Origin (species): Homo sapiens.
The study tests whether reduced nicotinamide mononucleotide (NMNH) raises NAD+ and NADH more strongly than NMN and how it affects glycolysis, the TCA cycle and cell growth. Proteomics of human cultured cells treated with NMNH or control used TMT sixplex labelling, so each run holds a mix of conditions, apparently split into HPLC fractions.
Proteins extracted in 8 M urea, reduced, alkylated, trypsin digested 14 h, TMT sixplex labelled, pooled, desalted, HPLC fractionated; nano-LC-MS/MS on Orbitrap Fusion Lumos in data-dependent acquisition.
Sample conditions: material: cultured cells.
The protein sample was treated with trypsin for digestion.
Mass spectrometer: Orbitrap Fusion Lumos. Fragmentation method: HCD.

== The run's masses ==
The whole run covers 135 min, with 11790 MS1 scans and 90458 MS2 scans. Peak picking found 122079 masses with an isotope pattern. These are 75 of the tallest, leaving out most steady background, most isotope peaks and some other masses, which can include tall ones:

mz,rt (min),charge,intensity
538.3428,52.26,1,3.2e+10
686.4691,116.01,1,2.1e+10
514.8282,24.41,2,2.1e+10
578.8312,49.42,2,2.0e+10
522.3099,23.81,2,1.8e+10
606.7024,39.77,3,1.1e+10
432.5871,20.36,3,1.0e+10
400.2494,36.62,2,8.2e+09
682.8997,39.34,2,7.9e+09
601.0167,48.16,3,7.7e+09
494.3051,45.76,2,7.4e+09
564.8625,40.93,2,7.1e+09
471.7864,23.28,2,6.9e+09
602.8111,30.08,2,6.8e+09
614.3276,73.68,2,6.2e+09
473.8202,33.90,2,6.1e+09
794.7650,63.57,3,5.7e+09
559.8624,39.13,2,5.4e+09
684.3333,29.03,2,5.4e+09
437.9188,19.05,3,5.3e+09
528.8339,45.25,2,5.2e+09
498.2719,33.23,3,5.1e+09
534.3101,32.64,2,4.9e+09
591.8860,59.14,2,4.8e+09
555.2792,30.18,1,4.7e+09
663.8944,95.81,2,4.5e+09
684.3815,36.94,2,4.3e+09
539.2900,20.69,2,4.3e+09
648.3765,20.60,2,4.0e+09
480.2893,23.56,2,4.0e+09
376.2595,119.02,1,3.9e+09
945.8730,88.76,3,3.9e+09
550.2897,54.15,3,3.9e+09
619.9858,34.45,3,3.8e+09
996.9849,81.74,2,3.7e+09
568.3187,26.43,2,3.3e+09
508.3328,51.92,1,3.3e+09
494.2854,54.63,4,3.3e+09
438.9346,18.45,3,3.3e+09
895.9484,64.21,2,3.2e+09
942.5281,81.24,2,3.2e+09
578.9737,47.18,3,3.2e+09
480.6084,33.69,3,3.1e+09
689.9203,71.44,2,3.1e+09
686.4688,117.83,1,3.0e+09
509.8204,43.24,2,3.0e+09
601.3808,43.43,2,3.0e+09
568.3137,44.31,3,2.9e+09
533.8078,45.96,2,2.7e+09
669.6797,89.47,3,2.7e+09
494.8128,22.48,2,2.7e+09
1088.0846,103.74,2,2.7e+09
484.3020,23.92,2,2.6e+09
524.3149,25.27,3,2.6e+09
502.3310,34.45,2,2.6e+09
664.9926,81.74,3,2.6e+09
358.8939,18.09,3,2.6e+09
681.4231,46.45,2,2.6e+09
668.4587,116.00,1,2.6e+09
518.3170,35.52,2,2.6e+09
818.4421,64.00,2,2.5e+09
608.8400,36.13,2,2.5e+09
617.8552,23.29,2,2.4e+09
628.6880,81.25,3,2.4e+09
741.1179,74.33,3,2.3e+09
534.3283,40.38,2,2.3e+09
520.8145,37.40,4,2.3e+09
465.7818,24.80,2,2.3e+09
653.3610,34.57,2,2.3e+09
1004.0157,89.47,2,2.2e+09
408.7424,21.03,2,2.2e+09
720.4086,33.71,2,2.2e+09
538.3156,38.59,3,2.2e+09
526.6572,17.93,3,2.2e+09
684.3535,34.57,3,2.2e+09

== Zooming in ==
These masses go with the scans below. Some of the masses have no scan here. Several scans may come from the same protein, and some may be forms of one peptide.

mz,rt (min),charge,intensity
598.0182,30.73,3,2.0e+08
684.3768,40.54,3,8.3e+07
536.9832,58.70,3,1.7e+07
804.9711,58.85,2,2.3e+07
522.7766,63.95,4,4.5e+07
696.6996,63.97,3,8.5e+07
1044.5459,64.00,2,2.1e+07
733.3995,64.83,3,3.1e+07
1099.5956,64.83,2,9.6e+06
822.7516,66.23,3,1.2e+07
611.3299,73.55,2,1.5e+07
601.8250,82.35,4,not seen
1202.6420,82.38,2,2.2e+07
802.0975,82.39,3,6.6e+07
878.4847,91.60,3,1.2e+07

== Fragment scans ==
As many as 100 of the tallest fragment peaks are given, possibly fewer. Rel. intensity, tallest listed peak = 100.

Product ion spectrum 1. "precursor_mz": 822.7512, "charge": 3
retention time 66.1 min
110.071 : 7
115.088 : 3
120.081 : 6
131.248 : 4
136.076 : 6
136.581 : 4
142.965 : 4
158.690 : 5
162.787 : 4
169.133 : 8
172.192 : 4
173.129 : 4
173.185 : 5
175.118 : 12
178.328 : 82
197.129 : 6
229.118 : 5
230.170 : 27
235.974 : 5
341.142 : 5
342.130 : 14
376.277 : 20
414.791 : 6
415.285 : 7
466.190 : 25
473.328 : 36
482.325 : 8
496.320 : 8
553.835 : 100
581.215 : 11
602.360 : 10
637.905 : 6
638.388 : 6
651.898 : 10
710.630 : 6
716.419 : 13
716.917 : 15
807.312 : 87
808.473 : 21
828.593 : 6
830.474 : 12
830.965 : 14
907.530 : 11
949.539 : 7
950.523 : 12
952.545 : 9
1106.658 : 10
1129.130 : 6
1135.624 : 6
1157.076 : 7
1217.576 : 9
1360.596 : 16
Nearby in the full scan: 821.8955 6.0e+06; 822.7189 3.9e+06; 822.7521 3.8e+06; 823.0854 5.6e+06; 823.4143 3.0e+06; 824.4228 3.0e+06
Match: [TMT6plex]-AK[TMT6plex]LGYDPVELDPEDMC[Carbamidomethyl]R
Est. probability: 0.99
Peak annotations:
ion	m/z
imm Y	136.076
internal-PV-28	169.133
y1	175.118
internal-PV	197.129
internal-VE	229.118
tag ion	230.170
internal-DPE	342.130
b4^2+	414.791
y3	466.190
b5^2+	496.320
b6^2+	553.835
y4	581.215
b7^2+	602.360
b8^2+	651.898
b9^2+	716.419
b9^2+ isotope	716.917
y6	807.312
b11^2+	830.474
b6	1106.658
y11	1360.596

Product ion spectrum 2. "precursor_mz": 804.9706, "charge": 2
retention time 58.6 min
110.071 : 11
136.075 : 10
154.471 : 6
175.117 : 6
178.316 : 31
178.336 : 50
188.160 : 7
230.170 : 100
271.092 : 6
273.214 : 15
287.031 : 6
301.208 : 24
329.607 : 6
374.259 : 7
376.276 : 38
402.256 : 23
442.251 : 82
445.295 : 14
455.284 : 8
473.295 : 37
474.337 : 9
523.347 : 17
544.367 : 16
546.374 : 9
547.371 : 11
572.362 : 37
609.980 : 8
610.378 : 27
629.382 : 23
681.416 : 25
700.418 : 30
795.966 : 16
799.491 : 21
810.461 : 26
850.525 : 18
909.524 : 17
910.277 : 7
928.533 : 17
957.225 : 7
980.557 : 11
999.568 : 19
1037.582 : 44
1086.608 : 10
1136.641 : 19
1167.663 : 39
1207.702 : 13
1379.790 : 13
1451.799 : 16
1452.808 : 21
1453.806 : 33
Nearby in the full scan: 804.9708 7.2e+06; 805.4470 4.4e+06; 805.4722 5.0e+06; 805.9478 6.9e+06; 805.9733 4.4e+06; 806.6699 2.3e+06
Match: [TMT6plex]-ATAVGAVEASFK[TMT6plex]
Est. probability: 0.99
Peak annotations:
ion	m/z
tag ion	230.170
a1	273.214
b1	301.208
a2	374.259
y1	376.276
b2	402.256
a3	445.295
b3-18	455.284
b3	473.295
y2	523.347
a4	544.367
b4	572.362
y3	610.378
b5	629.382
y4	681.416
b6	700.418
precursor-18^2+	795.966
b7	799.491
y5	810.461
y6	909.524
b8	928.533
y7	980.557
b9	999.568
y8	1037.582
b10	1086.608
y9	1136.641
y10	1207.702

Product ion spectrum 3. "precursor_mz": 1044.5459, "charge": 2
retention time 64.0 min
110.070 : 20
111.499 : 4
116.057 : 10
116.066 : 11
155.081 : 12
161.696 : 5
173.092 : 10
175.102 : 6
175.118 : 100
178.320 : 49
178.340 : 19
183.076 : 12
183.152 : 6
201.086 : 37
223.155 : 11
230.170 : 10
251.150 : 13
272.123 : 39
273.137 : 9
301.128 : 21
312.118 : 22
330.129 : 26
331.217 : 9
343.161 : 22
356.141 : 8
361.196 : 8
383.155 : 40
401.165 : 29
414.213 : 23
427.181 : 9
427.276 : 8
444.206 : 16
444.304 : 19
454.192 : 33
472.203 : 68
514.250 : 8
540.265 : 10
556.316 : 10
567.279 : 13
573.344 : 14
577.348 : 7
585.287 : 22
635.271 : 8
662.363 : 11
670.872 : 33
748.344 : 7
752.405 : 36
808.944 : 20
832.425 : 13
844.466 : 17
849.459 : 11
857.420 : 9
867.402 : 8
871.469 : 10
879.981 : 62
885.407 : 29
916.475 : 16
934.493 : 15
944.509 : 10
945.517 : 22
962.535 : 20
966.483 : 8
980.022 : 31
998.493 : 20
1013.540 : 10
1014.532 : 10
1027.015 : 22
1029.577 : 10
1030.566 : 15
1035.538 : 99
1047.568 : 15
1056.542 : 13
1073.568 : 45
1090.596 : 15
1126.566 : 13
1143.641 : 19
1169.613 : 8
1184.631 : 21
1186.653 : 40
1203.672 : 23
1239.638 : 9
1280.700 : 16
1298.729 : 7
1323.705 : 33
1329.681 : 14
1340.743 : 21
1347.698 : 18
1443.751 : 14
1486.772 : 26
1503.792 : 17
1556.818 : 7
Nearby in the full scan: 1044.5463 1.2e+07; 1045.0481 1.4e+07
Match: EAEAAIYHLQLFEELRR
Est. probability: 0.99
Peak annotations:
ion	m/z
imm H	110.070
a2	173.092
y1	175.118
b2-18	183.076
b2	201.086
internal-HL-28	223.155
internal-HL	251.150
internal-AEA	272.123
internal-YH	301.128
b3-18	312.118
b3	330.129
y2	331.217
internal-AEAA	343.161
b4-18	383.155
b4	401.165
internal-IYH	414.213
y3-17	427.276
a5	444.206
y3	444.304
b5-18	454.192
b5	472.203
y4-17	556.316
b6-18	567.279
y4	573.344
b6	585.287
y10-17^2+	662.363
y10^2+	670.872
b7	748.344
y11^2+	752.405
y12^2+	808.944
y6-17	832.425
y13^2+	844.466
y6	849.459
b8-18	867.402
y14-17^2+	871.469
y14^2+	879.981
b8	885.407
y15^2+	944.509
y7-17	945.517
y7	962.535
y16^2+	980.022
b9	998.493
precursor-18^2+	1035.538
y8-17	1073.568
y8	1090.596
b10	1126.566
y9-17	1186.653
y9	1203.672
b11	1239.638
y10-17	1323.705
y10	1340.743
y11-17	1486.772
y11	1503.792

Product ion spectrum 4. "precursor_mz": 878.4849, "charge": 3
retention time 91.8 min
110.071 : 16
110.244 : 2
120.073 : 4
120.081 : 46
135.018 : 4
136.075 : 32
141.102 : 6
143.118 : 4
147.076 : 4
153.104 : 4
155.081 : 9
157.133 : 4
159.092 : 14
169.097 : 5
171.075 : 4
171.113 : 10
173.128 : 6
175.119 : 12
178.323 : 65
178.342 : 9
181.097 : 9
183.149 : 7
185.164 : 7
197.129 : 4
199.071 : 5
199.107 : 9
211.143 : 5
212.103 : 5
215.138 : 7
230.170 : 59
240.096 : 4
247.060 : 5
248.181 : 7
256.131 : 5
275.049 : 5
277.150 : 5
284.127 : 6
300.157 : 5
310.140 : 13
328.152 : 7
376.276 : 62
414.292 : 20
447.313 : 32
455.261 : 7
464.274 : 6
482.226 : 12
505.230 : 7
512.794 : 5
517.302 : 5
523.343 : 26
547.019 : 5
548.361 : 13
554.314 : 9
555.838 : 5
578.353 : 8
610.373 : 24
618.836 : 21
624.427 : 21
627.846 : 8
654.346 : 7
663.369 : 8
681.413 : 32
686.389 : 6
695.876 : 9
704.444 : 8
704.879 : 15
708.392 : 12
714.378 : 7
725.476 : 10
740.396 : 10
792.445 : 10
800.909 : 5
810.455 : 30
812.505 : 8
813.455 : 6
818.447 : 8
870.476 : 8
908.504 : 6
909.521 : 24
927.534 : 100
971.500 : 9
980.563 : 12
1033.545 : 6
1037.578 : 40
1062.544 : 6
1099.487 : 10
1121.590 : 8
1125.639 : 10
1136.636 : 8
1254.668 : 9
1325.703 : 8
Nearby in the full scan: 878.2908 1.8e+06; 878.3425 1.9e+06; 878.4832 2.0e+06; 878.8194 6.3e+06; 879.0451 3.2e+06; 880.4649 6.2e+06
Relative to scan 2, this peptide measures about 1024.51 Da heavier. Shared peaks include scan 2's y2, y3, y4, y5, y6, y7, y8 and y9. Shifted by that mass: scan 2's b1 to 1325.703 (b11 here).
Match: [TMT6plex]-LAPITSDPTEATAVGAVEASFK[TMT6plex]
Est. probability: 0.99
Peak annotations:
ion	m/z
imm F	120.081
internal-AP-28	141.102
internal-AV-28	143.118
internal-AP	169.097
internal-AV	171.113
internal-PT-18	181.097
internal-PI-28	183.149
internal-IT-18	197.129
internal-PT	199.107
internal-PI	211.143
internal-IT	215.138
tag ion	230.170
internal-AVE	300.157
internal-PTE-18	310.140
internal-PTE	328.152
y1	376.276
b2	414.292
y6^2+	455.261
y2	523.343
y3	610.373
b4	624.427
y4	681.413
b5	725.476
y5-18	792.445
y5	810.455
b6	812.505
y6	909.521
b7	927.534
y7	980.563
y8	1037.578
b9	1125.639
y9	1136.636
b10	1254.668
b11	1325.703

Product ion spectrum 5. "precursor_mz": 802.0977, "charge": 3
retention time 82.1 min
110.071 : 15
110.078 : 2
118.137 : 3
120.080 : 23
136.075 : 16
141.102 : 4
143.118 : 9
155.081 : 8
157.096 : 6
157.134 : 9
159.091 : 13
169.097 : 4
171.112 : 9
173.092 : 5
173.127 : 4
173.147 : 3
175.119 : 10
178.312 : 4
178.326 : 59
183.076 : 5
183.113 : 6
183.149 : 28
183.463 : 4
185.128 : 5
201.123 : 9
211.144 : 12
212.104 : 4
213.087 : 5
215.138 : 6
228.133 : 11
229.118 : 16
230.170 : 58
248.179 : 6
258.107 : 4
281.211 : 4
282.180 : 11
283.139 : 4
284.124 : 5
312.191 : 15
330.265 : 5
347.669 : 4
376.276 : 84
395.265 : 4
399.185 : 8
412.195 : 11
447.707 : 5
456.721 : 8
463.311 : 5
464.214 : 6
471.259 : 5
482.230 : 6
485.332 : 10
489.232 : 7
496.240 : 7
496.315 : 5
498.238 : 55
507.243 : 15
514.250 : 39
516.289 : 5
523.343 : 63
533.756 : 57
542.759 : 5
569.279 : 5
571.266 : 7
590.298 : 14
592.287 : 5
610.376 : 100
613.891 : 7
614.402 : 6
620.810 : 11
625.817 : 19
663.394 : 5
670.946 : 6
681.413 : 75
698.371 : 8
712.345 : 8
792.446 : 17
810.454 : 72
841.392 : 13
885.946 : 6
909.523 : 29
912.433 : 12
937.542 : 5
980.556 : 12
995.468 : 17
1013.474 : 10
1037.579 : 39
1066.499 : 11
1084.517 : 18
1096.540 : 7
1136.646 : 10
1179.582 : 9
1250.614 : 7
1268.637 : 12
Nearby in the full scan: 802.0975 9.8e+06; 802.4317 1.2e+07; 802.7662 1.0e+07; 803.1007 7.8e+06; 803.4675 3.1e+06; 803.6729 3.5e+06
Relative to scan 4, this peptide measures about 229.16 Da lighter. Shared peaks include scan 4's y2, y3, y4, y5, y6, y7, y8 and y9. Shifted by that mass: that scan's b2 to 185.128, b4 to 395.265, b5 to 496.315, b7 to 698.371, b11 to 1096.540.
Match: LAPITSDPTEATAVGAVEASFK[TMT6plex]
Est. probability: 0.99
Peak annotations:
ion	m/z
imm F	120.080
internal-AP-28	141.102
internal-AV-28	143.118
internal-AT-18	155.081
internal-VG	157.096
a2	157.134
internal-AP	169.097
internal-AV	171.112
internal-AT	173.092
internal-PI-28	183.149
b2	185.128
internal-VE-28	201.123
internal-PI	211.144
internal-DP	213.087
internal-IT	215.138
internal-AVG	228.133
internal-VE	229.118
tag ion	230.170
b3	282.180
internal-PIT	312.191
y1	376.276
b4	395.265
internal-PTEA	399.185
b5	496.315
internal-PITSD	514.250
y2	523.343
y3	610.376
y4-18	663.394
y4	681.413
b7	698.371
y5-18	792.446
y5	810.454
y6	909.523
y7	980.556
y8	1037.579
b11	1096.540
y9	1136.646
b12-18	1179.582
b13-18	1250.614
b13	1268.637

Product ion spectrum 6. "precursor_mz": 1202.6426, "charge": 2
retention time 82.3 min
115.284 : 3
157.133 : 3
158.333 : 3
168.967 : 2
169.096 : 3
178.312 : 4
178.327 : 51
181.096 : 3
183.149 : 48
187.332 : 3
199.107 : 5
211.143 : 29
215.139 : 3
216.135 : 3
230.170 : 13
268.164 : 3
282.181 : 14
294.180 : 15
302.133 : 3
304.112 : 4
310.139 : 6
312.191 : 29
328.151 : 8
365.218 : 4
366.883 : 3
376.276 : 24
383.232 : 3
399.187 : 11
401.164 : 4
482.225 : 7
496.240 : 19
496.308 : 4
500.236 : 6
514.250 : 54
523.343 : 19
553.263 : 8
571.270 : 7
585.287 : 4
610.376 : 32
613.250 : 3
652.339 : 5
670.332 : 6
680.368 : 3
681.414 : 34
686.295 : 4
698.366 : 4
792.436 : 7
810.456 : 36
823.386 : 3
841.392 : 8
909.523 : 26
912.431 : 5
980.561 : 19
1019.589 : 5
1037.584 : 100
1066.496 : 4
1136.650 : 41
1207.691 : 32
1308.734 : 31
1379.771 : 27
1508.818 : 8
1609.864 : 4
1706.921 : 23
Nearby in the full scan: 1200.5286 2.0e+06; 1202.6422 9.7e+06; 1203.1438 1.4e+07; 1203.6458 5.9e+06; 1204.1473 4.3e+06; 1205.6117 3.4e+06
The same neutral mass as scan 5, at another charge and at about the same time. The peaks in common include that scan's y2, y3, y4, y5, y6, y7, y8 and y9.
Match: LAPITSDPTEATAVGAVEASFK[TMT6plex]
Est. probability: 0.98
Peak annotations:
ion	m/z
a2	157.133
internal-AP	169.096
internal-PT-18	181.096
internal-PI-28	183.149
internal-PT	199.107
internal-PI	211.143
internal-IT	215.139
tag ion	230.170
b3	282.181
internal-PIT-18	294.180
internal-TEA	302.133
internal-TSD	304.112
internal-PTE-18	310.139
internal-PIT	312.191
internal-PTE	328.151
y1	376.276
internal-PTEA	399.187
internal-TSDP	401.164
b5	496.308
internal-PTEAT	500.236
internal-PITSD	514.250
y2	523.343
internal-PTEATA	571.270
y3	610.376
b7-18	680.368
y4	681.414
b7	698.366
y5	810.456
y6	909.523
y7	980.561
y8	1037.584
y9	1136.650
y10	1207.691
y11	1308.734
y12	1379.771
y13	1508.818
y14	1609.864
y15	1706.921

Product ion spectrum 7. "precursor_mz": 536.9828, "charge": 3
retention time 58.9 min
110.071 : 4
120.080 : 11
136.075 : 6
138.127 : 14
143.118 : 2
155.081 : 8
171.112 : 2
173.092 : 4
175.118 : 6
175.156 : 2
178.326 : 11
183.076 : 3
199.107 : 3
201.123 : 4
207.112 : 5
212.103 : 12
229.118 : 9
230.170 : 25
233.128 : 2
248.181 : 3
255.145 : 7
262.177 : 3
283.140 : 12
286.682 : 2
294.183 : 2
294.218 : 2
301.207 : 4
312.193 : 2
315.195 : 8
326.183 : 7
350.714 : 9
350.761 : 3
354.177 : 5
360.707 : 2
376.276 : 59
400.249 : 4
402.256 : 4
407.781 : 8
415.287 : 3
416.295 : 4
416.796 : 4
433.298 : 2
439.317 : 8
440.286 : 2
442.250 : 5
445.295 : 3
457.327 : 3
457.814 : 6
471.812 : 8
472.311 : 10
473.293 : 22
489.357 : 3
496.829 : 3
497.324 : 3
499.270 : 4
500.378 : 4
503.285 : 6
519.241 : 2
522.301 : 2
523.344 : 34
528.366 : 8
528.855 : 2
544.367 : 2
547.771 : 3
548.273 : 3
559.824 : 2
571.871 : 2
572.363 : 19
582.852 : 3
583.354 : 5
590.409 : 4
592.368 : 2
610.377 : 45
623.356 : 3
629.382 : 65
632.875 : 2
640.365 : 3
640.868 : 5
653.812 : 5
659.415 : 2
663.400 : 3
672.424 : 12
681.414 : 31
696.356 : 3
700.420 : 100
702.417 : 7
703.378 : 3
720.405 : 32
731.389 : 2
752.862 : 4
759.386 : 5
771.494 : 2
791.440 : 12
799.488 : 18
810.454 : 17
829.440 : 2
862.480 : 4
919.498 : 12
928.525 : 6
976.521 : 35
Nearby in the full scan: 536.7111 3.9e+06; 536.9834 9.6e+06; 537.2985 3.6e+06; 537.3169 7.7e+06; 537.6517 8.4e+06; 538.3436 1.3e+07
Same neutral mass as scan 2, at another charge and at about the same time. The peaks in common include that scan's b6, b7, b8, y1, y2, y3, y4 and y5.
Match: [TMT6plex]-ATAVGAVEASFK[TMT6plex]
Est. probability: 0.99
Peak annotations:
ion	m/z
imm F	120.080
internal-AV-28	143.118
internal-TA-18	155.081
internal-AV	171.112
internal-TA	173.092
internal-VE-28	201.123
internal-VE	229.118
tag ion	230.170
y2^2+	262.177
b1	301.207
y1	376.276
b2	402.256
a3	445.295
b3	473.293
y2	523.344
a4	544.367
y9-18^2+	559.824
b4	572.363
y3-18	592.368
y3	610.377
b5	629.382
y4-18	663.400
a6	672.424
y4	681.414
b6	700.420
a7	771.494
b7	799.488
y5	810.454
b8	928.525

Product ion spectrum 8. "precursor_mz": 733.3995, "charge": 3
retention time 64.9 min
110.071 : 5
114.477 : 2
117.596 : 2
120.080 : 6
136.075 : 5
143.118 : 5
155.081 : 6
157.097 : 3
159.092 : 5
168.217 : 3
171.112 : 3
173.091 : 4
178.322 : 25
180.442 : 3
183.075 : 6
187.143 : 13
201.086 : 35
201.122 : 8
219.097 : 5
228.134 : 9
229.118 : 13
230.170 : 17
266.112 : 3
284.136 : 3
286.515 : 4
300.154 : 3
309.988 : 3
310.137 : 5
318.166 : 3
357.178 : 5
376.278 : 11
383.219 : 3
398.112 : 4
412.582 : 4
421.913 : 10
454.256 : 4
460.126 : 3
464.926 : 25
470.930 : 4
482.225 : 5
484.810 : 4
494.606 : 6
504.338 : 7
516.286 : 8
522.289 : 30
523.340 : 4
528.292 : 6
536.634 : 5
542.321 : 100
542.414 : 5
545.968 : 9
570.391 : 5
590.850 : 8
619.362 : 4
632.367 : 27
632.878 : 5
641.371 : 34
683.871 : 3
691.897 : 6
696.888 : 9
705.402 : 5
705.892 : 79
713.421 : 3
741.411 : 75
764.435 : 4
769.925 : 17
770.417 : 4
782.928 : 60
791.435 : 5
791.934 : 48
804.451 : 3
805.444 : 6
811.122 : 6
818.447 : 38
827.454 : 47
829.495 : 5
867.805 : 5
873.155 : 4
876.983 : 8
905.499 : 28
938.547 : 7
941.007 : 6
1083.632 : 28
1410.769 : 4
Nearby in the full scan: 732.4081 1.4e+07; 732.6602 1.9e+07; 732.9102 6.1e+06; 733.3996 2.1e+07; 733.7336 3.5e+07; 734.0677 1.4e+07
Match: [TMT6plex]-RLAPITSDPTEATAVGAVEA
Est. probability: 0.99
Peak annotations:
ion	m/z
internal-AV-28	143.118
internal-AT-18	155.081
internal-VG	157.097
internal-AV	171.112
internal-AT	173.091
y2-18	201.086
internal-VE-28	201.122
y2	219.097
internal-AVG	228.134
internal-VE	229.118
tag ion	230.170
y3-18	300.154
y3	318.166
internal-GAVE	357.178
b7^2+	484.810
b8^2+	542.321
b3	570.391
b9^2+	590.850
b10-18^2+	632.367
b10^2+	641.371
b11-18^2+	696.888
b11^2+	705.892
b12^2+	741.411
b13-18^2+	782.928
b13^2+	791.934
b14-18^2+	818.447
b14^2+	827.454
b15^2+	876.983
b16^2+	905.499
b8	1083.632
b11	1410.769

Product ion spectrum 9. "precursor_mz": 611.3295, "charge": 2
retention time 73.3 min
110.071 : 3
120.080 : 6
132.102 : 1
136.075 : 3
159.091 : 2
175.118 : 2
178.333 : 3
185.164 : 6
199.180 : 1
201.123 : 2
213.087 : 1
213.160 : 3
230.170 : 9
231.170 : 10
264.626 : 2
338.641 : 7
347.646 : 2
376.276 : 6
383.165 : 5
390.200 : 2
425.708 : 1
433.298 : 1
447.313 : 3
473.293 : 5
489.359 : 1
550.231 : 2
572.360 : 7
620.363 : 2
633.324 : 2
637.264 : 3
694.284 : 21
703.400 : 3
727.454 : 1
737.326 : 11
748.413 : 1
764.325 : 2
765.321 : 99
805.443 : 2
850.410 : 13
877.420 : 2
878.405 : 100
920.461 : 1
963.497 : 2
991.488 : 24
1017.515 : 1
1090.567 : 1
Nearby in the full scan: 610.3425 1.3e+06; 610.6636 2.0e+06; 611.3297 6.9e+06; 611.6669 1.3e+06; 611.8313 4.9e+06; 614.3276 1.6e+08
Match: [TMT6plex]-C[Carbamidomethyl]C[Carbamidomethyl]SGAIIVL
Est. probability: 0.99
Peak annotations:
ion	m/z
y1	132.102
y2-18	213.160
tag ion	230.170
y2	231.170
b1	390.200
b2	550.231
b3	637.264
b4	694.284
a5	737.326
b5	765.321
a6	850.410
b6	878.405
a7	963.497
b7	991.488
b8	1090.567

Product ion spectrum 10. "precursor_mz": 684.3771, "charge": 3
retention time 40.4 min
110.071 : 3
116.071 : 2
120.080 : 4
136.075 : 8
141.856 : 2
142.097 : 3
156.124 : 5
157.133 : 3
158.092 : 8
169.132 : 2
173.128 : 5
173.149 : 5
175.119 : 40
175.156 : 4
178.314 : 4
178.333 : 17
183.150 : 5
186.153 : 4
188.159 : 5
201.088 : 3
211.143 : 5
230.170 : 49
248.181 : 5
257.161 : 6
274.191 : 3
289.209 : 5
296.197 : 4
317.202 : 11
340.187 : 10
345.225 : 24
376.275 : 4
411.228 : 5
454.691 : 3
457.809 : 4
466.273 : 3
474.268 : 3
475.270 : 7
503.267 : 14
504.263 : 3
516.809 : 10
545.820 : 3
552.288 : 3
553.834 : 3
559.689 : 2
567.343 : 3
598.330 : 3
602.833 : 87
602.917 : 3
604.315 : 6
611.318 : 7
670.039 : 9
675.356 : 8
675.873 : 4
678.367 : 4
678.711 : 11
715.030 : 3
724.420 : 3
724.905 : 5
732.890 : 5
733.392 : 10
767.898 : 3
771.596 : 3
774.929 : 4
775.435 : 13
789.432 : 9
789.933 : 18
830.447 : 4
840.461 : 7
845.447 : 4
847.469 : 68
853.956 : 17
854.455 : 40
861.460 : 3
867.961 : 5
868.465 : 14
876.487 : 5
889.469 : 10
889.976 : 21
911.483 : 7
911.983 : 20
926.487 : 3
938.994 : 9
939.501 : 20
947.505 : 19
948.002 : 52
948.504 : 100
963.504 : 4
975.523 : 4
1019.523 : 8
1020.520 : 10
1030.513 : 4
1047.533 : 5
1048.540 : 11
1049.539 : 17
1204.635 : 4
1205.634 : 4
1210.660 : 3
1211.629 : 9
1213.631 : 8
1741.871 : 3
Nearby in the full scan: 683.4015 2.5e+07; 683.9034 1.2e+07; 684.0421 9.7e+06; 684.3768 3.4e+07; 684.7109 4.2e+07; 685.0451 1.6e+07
Match: [TMT6plex]-SGETAK[TMT6plex]GDYPLEAVR
Est. probability: 0.98
Peak annotations:
ion	m/z
imm Y	136.075
y1-17	158.092
y1	175.119
tag ion	230.170
y2-17	257.161
y2	274.191
a1	289.209
b1	317.202
internal-PLE	340.187
y3	345.225
internal-PLEA	411.228
y4	474.268
a3	475.270
b3	503.267
b6^2+	516.809
b8^2+	602.833
b4	604.315
b5	675.356
precursor-18^3+	678.367
precursor-17^3+	678.711
y11^2+	724.420
b10^2+	732.890
y12^2+	774.929
b11^2+	789.432
y7-17	830.447
b12-17^2+	845.447
y7	847.469
b12^2+	853.956
y14^2+	867.961
b13^2+	889.469
b13^2+ isotope	889.976
b14^2+	938.994
y9	1019.523
y9 isotope	1020.520

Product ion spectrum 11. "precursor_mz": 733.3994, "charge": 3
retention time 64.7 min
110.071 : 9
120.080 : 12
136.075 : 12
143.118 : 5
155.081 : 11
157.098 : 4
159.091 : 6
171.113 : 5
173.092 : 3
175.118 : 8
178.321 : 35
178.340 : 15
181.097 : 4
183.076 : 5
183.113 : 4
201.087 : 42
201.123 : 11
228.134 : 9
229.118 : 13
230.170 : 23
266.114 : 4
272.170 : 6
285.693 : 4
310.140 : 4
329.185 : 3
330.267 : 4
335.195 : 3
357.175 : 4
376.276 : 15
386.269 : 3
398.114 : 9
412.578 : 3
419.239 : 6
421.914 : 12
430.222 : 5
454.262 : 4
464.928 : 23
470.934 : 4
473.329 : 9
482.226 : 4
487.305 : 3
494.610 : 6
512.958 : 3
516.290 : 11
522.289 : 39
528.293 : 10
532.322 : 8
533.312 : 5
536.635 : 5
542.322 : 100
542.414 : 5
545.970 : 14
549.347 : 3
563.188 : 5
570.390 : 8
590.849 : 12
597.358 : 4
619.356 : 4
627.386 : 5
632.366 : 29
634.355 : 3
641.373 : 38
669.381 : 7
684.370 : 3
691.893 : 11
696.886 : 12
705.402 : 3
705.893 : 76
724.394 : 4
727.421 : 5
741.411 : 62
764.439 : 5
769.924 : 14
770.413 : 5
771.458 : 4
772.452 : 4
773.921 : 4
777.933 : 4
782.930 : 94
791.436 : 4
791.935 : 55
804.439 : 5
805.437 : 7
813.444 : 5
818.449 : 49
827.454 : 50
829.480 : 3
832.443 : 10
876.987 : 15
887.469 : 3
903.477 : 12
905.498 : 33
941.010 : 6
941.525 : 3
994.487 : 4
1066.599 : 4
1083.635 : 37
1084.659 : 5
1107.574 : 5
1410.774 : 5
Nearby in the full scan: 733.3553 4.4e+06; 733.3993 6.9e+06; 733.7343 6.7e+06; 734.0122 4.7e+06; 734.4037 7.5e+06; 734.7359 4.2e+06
The same precursor as scan 8 and at about the same time. Shared peaks include scan 8's b10^2+, b11, b11^2+, b12^2+, b13^2+, b14^2+, b15^2+ and b16^2+.
Match: [TMT6plex]-RLAPITSDPTEATAVGAVEA
Est. probability: 0.99
Peak annotations:
ion	m/z
internal-AV-28	143.118
internal-AT-18	155.081
internal-VG	157.098
internal-AV	171.113
internal-AT	173.092
y2-18	201.087
internal-VE-28	201.123
internal-AVG	228.134
internal-VE	229.118
tag ion	230.170
internal-GAVE	357.175
b1	386.269
b8-18^2+	533.312
b8^2+	542.322
b3	570.390
b9^2+	590.849
b10-18^2+	632.366
b10^2+	641.373
b11-18^2+	696.886
b11^2+	705.893
b12^2+	741.411
b13-18^2+	782.930
b13^2+	791.935
b14-18^2+	818.449
b14^2+	827.454
b15^2+	876.987
b16^2+	905.498
b17^2+	941.010
b8-17	1066.599
b8	1083.635
b11	1410.774

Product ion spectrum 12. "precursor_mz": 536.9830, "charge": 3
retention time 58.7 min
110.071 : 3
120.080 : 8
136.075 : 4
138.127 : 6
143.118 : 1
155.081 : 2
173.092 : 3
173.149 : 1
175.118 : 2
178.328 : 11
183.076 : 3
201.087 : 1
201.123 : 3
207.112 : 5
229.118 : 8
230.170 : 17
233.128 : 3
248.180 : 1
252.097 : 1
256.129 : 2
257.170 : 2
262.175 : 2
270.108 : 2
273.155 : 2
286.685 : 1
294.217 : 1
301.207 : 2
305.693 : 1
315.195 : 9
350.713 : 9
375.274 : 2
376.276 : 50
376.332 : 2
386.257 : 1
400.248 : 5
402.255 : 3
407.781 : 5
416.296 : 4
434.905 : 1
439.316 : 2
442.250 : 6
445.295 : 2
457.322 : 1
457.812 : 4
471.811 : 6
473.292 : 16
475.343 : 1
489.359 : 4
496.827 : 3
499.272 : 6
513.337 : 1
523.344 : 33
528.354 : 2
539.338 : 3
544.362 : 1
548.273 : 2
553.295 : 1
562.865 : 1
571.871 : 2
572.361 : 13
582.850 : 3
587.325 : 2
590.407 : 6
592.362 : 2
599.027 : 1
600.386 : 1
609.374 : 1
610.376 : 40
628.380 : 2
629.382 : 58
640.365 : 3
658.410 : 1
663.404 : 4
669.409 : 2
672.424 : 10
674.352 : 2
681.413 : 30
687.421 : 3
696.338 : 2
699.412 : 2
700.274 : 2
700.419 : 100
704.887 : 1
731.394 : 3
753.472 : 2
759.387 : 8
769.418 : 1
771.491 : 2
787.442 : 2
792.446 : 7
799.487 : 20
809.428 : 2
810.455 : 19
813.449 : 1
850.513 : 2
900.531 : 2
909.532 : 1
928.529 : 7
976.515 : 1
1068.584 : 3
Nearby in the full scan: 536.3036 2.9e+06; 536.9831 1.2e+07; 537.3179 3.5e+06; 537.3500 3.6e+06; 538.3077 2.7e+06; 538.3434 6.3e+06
The same neutral mass as scan 2, in a different charge state and at about the same time. The peaks in common include scan 2's b7, b8, y1, y2, y3, y4, y5 and y6.
Match: [TMT6plex]-ATAVGAVEASFK[TMT6plex]
Est. probability: 0.99
Peak annotations:
ion	m/z
imm F	120.080
internal-TA-18	155.081
internal-TA	173.092
internal-EA-18	183.076
internal-EA	201.087
internal-VE-28	201.123
internal-VE	229.118
tag ion	230.170
y2^2+	262.175
b1	301.207
y3^2+	305.693
y1	376.276
b2	402.255
a3	445.295
b3	473.292
y2	523.344
a4	544.362
b4	572.361
y3-18	592.362
y3	610.376
b5	629.382
y4-18	663.404
a6	672.424
y4	681.413
b6	700.419
a7	771.491
y5-18	792.446
b7	799.487
y5	810.455
a8	900.531
y6	909.532
b8	928.529
b10-18	1068.584

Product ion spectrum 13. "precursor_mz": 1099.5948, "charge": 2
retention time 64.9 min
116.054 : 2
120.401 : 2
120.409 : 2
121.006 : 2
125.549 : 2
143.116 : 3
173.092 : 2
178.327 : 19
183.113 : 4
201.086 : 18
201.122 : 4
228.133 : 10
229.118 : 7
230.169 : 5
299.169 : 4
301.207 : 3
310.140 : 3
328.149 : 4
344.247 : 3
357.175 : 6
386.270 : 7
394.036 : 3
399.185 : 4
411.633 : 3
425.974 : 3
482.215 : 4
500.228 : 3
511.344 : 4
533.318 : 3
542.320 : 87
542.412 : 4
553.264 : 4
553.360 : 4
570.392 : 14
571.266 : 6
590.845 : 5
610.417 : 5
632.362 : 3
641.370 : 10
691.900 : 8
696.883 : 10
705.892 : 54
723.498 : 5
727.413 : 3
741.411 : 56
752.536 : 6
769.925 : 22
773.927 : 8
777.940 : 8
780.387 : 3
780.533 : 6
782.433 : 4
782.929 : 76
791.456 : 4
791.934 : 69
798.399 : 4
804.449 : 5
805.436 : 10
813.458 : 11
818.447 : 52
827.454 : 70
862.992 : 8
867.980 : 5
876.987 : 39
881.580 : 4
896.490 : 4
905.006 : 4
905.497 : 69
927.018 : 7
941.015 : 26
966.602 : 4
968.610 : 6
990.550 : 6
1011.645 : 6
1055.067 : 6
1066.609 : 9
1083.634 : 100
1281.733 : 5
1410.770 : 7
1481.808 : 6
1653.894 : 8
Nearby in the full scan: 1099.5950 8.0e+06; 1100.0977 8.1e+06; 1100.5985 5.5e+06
The same neutral mass as scan 11, in a different charge state and at about the same time. Shared peaks include scan 11's b11, b11^2+, b12^2+, b13^2+, b14^2+, b15^2+, b16^2+ and b17^2+.
Match: [TMT6plex]-RLAPITSDPTEATAVGAVEA
Est. probability: 0.99
Peak annotations:
ion	m/z
internal-AT	173.092
y2-18	201.086
internal-VE-28	201.122
internal-AVG	228.133
internal-VE	229.118
tag ion	230.169
internal-AVGA	299.169
internal-PTE-18	310.140
internal-PTE	328.149
internal-GAVE	357.175
b1	386.270
internal-PTEA	399.185
b3-17	553.360
b3	570.392
b10-18^2+	632.362
b10^2+	641.370
b11-18^2+	696.883
b11^2+	705.892
b12^2+	741.411
a5	752.536
b5	780.533
b13-18^2+	782.929
b13^2+	791.934
b14-18^2+	818.447
b14^2+	827.454
b15-18^2+	867.980
b15^2+	876.987
b6	881.580
b16-18^2+	896.490
b16^2+	905.497
b17^2+	941.015
b7	968.610
b18^2+	990.550
b19^2+	1055.067
b8-17	1066.609
b8	1083.634
b10	1281.733
b11	1410.770
b12	1481.808
b14	1653.894

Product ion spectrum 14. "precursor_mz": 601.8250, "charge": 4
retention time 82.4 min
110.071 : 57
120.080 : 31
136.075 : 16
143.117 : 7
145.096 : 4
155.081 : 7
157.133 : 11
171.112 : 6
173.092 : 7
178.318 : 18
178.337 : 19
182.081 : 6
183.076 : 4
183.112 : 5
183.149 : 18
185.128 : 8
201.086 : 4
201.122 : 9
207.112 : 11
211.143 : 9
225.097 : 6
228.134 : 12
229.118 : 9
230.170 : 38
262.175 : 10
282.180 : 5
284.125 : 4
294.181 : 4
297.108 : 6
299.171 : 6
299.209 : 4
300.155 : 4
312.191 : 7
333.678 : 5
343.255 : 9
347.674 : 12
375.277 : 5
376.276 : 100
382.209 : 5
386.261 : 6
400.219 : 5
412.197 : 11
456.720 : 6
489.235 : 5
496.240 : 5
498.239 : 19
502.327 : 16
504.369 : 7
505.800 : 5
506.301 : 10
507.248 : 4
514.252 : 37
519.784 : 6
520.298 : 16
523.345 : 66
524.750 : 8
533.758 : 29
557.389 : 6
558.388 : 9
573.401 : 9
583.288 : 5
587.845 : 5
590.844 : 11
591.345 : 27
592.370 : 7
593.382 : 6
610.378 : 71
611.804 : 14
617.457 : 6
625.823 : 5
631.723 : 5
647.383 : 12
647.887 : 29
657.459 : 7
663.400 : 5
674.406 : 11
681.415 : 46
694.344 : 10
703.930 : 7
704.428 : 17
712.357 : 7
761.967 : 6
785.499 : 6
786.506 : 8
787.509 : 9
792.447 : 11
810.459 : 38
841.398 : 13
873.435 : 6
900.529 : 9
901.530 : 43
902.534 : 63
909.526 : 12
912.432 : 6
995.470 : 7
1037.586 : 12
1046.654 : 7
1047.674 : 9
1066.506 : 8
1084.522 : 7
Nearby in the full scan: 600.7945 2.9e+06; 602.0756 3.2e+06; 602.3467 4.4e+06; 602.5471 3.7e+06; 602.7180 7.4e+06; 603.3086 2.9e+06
Same neutral mass as scan 6, in a different charge state and at about the same time. The peaks in common include scan 6's b3, y1, y2, y3, y4, y5, y6 and y8.
Match: LAPITSDPTEATAVGAVEASFK[TMT6plex]
Est. probability: 0.90
Peak annotations:
ion	m/z
imm F	120.080
a2	157.133
b2	185.128
internal-AVG	228.134
tag ion	230.170
y2^2+	262.175
b3	282.180
internal-PIT-18	294.181
internal-AVGA	299.171
internal-AVE	300.155
internal-PIT	312.191
y1	376.276
internal-PITSD	514.252
y2	523.345
y3-18	592.370
y3	610.378
y4-18	663.400
y4	681.415
y5-18	792.447
y5	810.459
y6	909.526
y8	1037.586

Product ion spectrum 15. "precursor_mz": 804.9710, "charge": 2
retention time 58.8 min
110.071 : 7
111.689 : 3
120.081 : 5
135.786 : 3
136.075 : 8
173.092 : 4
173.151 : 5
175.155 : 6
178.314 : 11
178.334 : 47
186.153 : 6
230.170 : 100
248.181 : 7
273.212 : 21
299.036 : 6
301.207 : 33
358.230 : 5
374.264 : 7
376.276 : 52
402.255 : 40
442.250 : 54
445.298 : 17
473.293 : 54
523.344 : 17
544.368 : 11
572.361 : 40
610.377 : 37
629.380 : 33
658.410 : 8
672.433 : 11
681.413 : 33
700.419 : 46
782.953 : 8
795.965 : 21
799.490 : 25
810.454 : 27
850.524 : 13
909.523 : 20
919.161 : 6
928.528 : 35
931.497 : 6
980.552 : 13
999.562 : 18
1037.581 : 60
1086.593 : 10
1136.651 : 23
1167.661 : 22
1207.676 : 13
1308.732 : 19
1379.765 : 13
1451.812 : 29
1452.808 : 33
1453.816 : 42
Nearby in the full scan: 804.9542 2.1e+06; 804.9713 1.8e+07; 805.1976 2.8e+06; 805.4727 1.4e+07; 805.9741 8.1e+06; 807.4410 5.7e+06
Same neutral mass as scan 12, in a different charge state and at about the same time. Shared peaks include that scan's b7, b8, y1, y2, y3, y4, y5 and y6.
Match: [TMT6plex]-ATAVGAVEASFK[TMT6plex]
Est. probability: 0.99
Peak annotations:
ion	m/z
imm F	120.081
internal-TA	173.092
tag ion	230.170
a1	273.212
b1	301.207
a2	374.264
y1	376.276
b2	402.255
a3	445.298
b3	473.293
y2	523.344
a4	544.368
b4	572.361
y3	610.377
b5	629.380
y4	681.413
b6	700.419
precursor-18^2+	795.965
b7	799.490
y5	810.454
y6	909.523
b8	928.528
y7	980.552
b9	999.562
y8	1037.581
b10	1086.593
y9	1136.651
y10	1207.676
y11	1308.732

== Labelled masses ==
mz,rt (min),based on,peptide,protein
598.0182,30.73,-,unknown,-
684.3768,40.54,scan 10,[TMT6plex]-SGETAK[TMT6plex]GDYPLEAVR,PKM
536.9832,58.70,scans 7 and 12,[TMT6plex]-ATAVGAVEASFK[TMT6plex],PKM
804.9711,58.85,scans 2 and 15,[TMT6plex]-ATAVGAVEASFK[TMT6plex],PKM
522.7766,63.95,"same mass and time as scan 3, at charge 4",EAEAAIYHLQLFEELRR,PKM
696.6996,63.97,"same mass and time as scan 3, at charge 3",EAEAAIYHLQLFEELRR,PKM
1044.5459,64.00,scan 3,EAEAAIYHLQLFEELRR,PKM
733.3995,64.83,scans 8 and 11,[TMT6plex]-RLAPITSDPTEATAVGAVEA,PKM
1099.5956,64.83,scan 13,[TMT6plex]-RLAPITSDPTEATAVGAVEA,PKM
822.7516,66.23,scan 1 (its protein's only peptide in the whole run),[TMT6plex]-AK[TMT6plex]LGYDPVELDPEDMC[Carbamidomethyl]R,POLE (rests on one peptide)
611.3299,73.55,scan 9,[TMT6plex]-C[Carbamidomethyl]C[Carbamidomethyl]SGAIIVL,PKM
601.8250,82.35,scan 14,LAPITSDPTEATAVGAVEASFK[TMT6plex],PKM
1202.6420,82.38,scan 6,LAPITSDPTEATAVGAVEASFK[TMT6plex],PKM
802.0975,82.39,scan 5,LAPITSDPTEATAVGAVEASFK[TMT6plex],PKM
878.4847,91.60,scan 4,[TMT6plex]-LAPITSDPTEATAVGAVEASFK[TMT6plex],PKM

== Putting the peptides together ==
- Scans 2, 3, 4, 5, 6, 7, 8, 9, 10, 11, 12, 13, 14 and 15: 6 peptides of Pyruvate kinase PKM (PKM, P14618). These scans cover residues 362-376 and 384-431 of its 531 residues.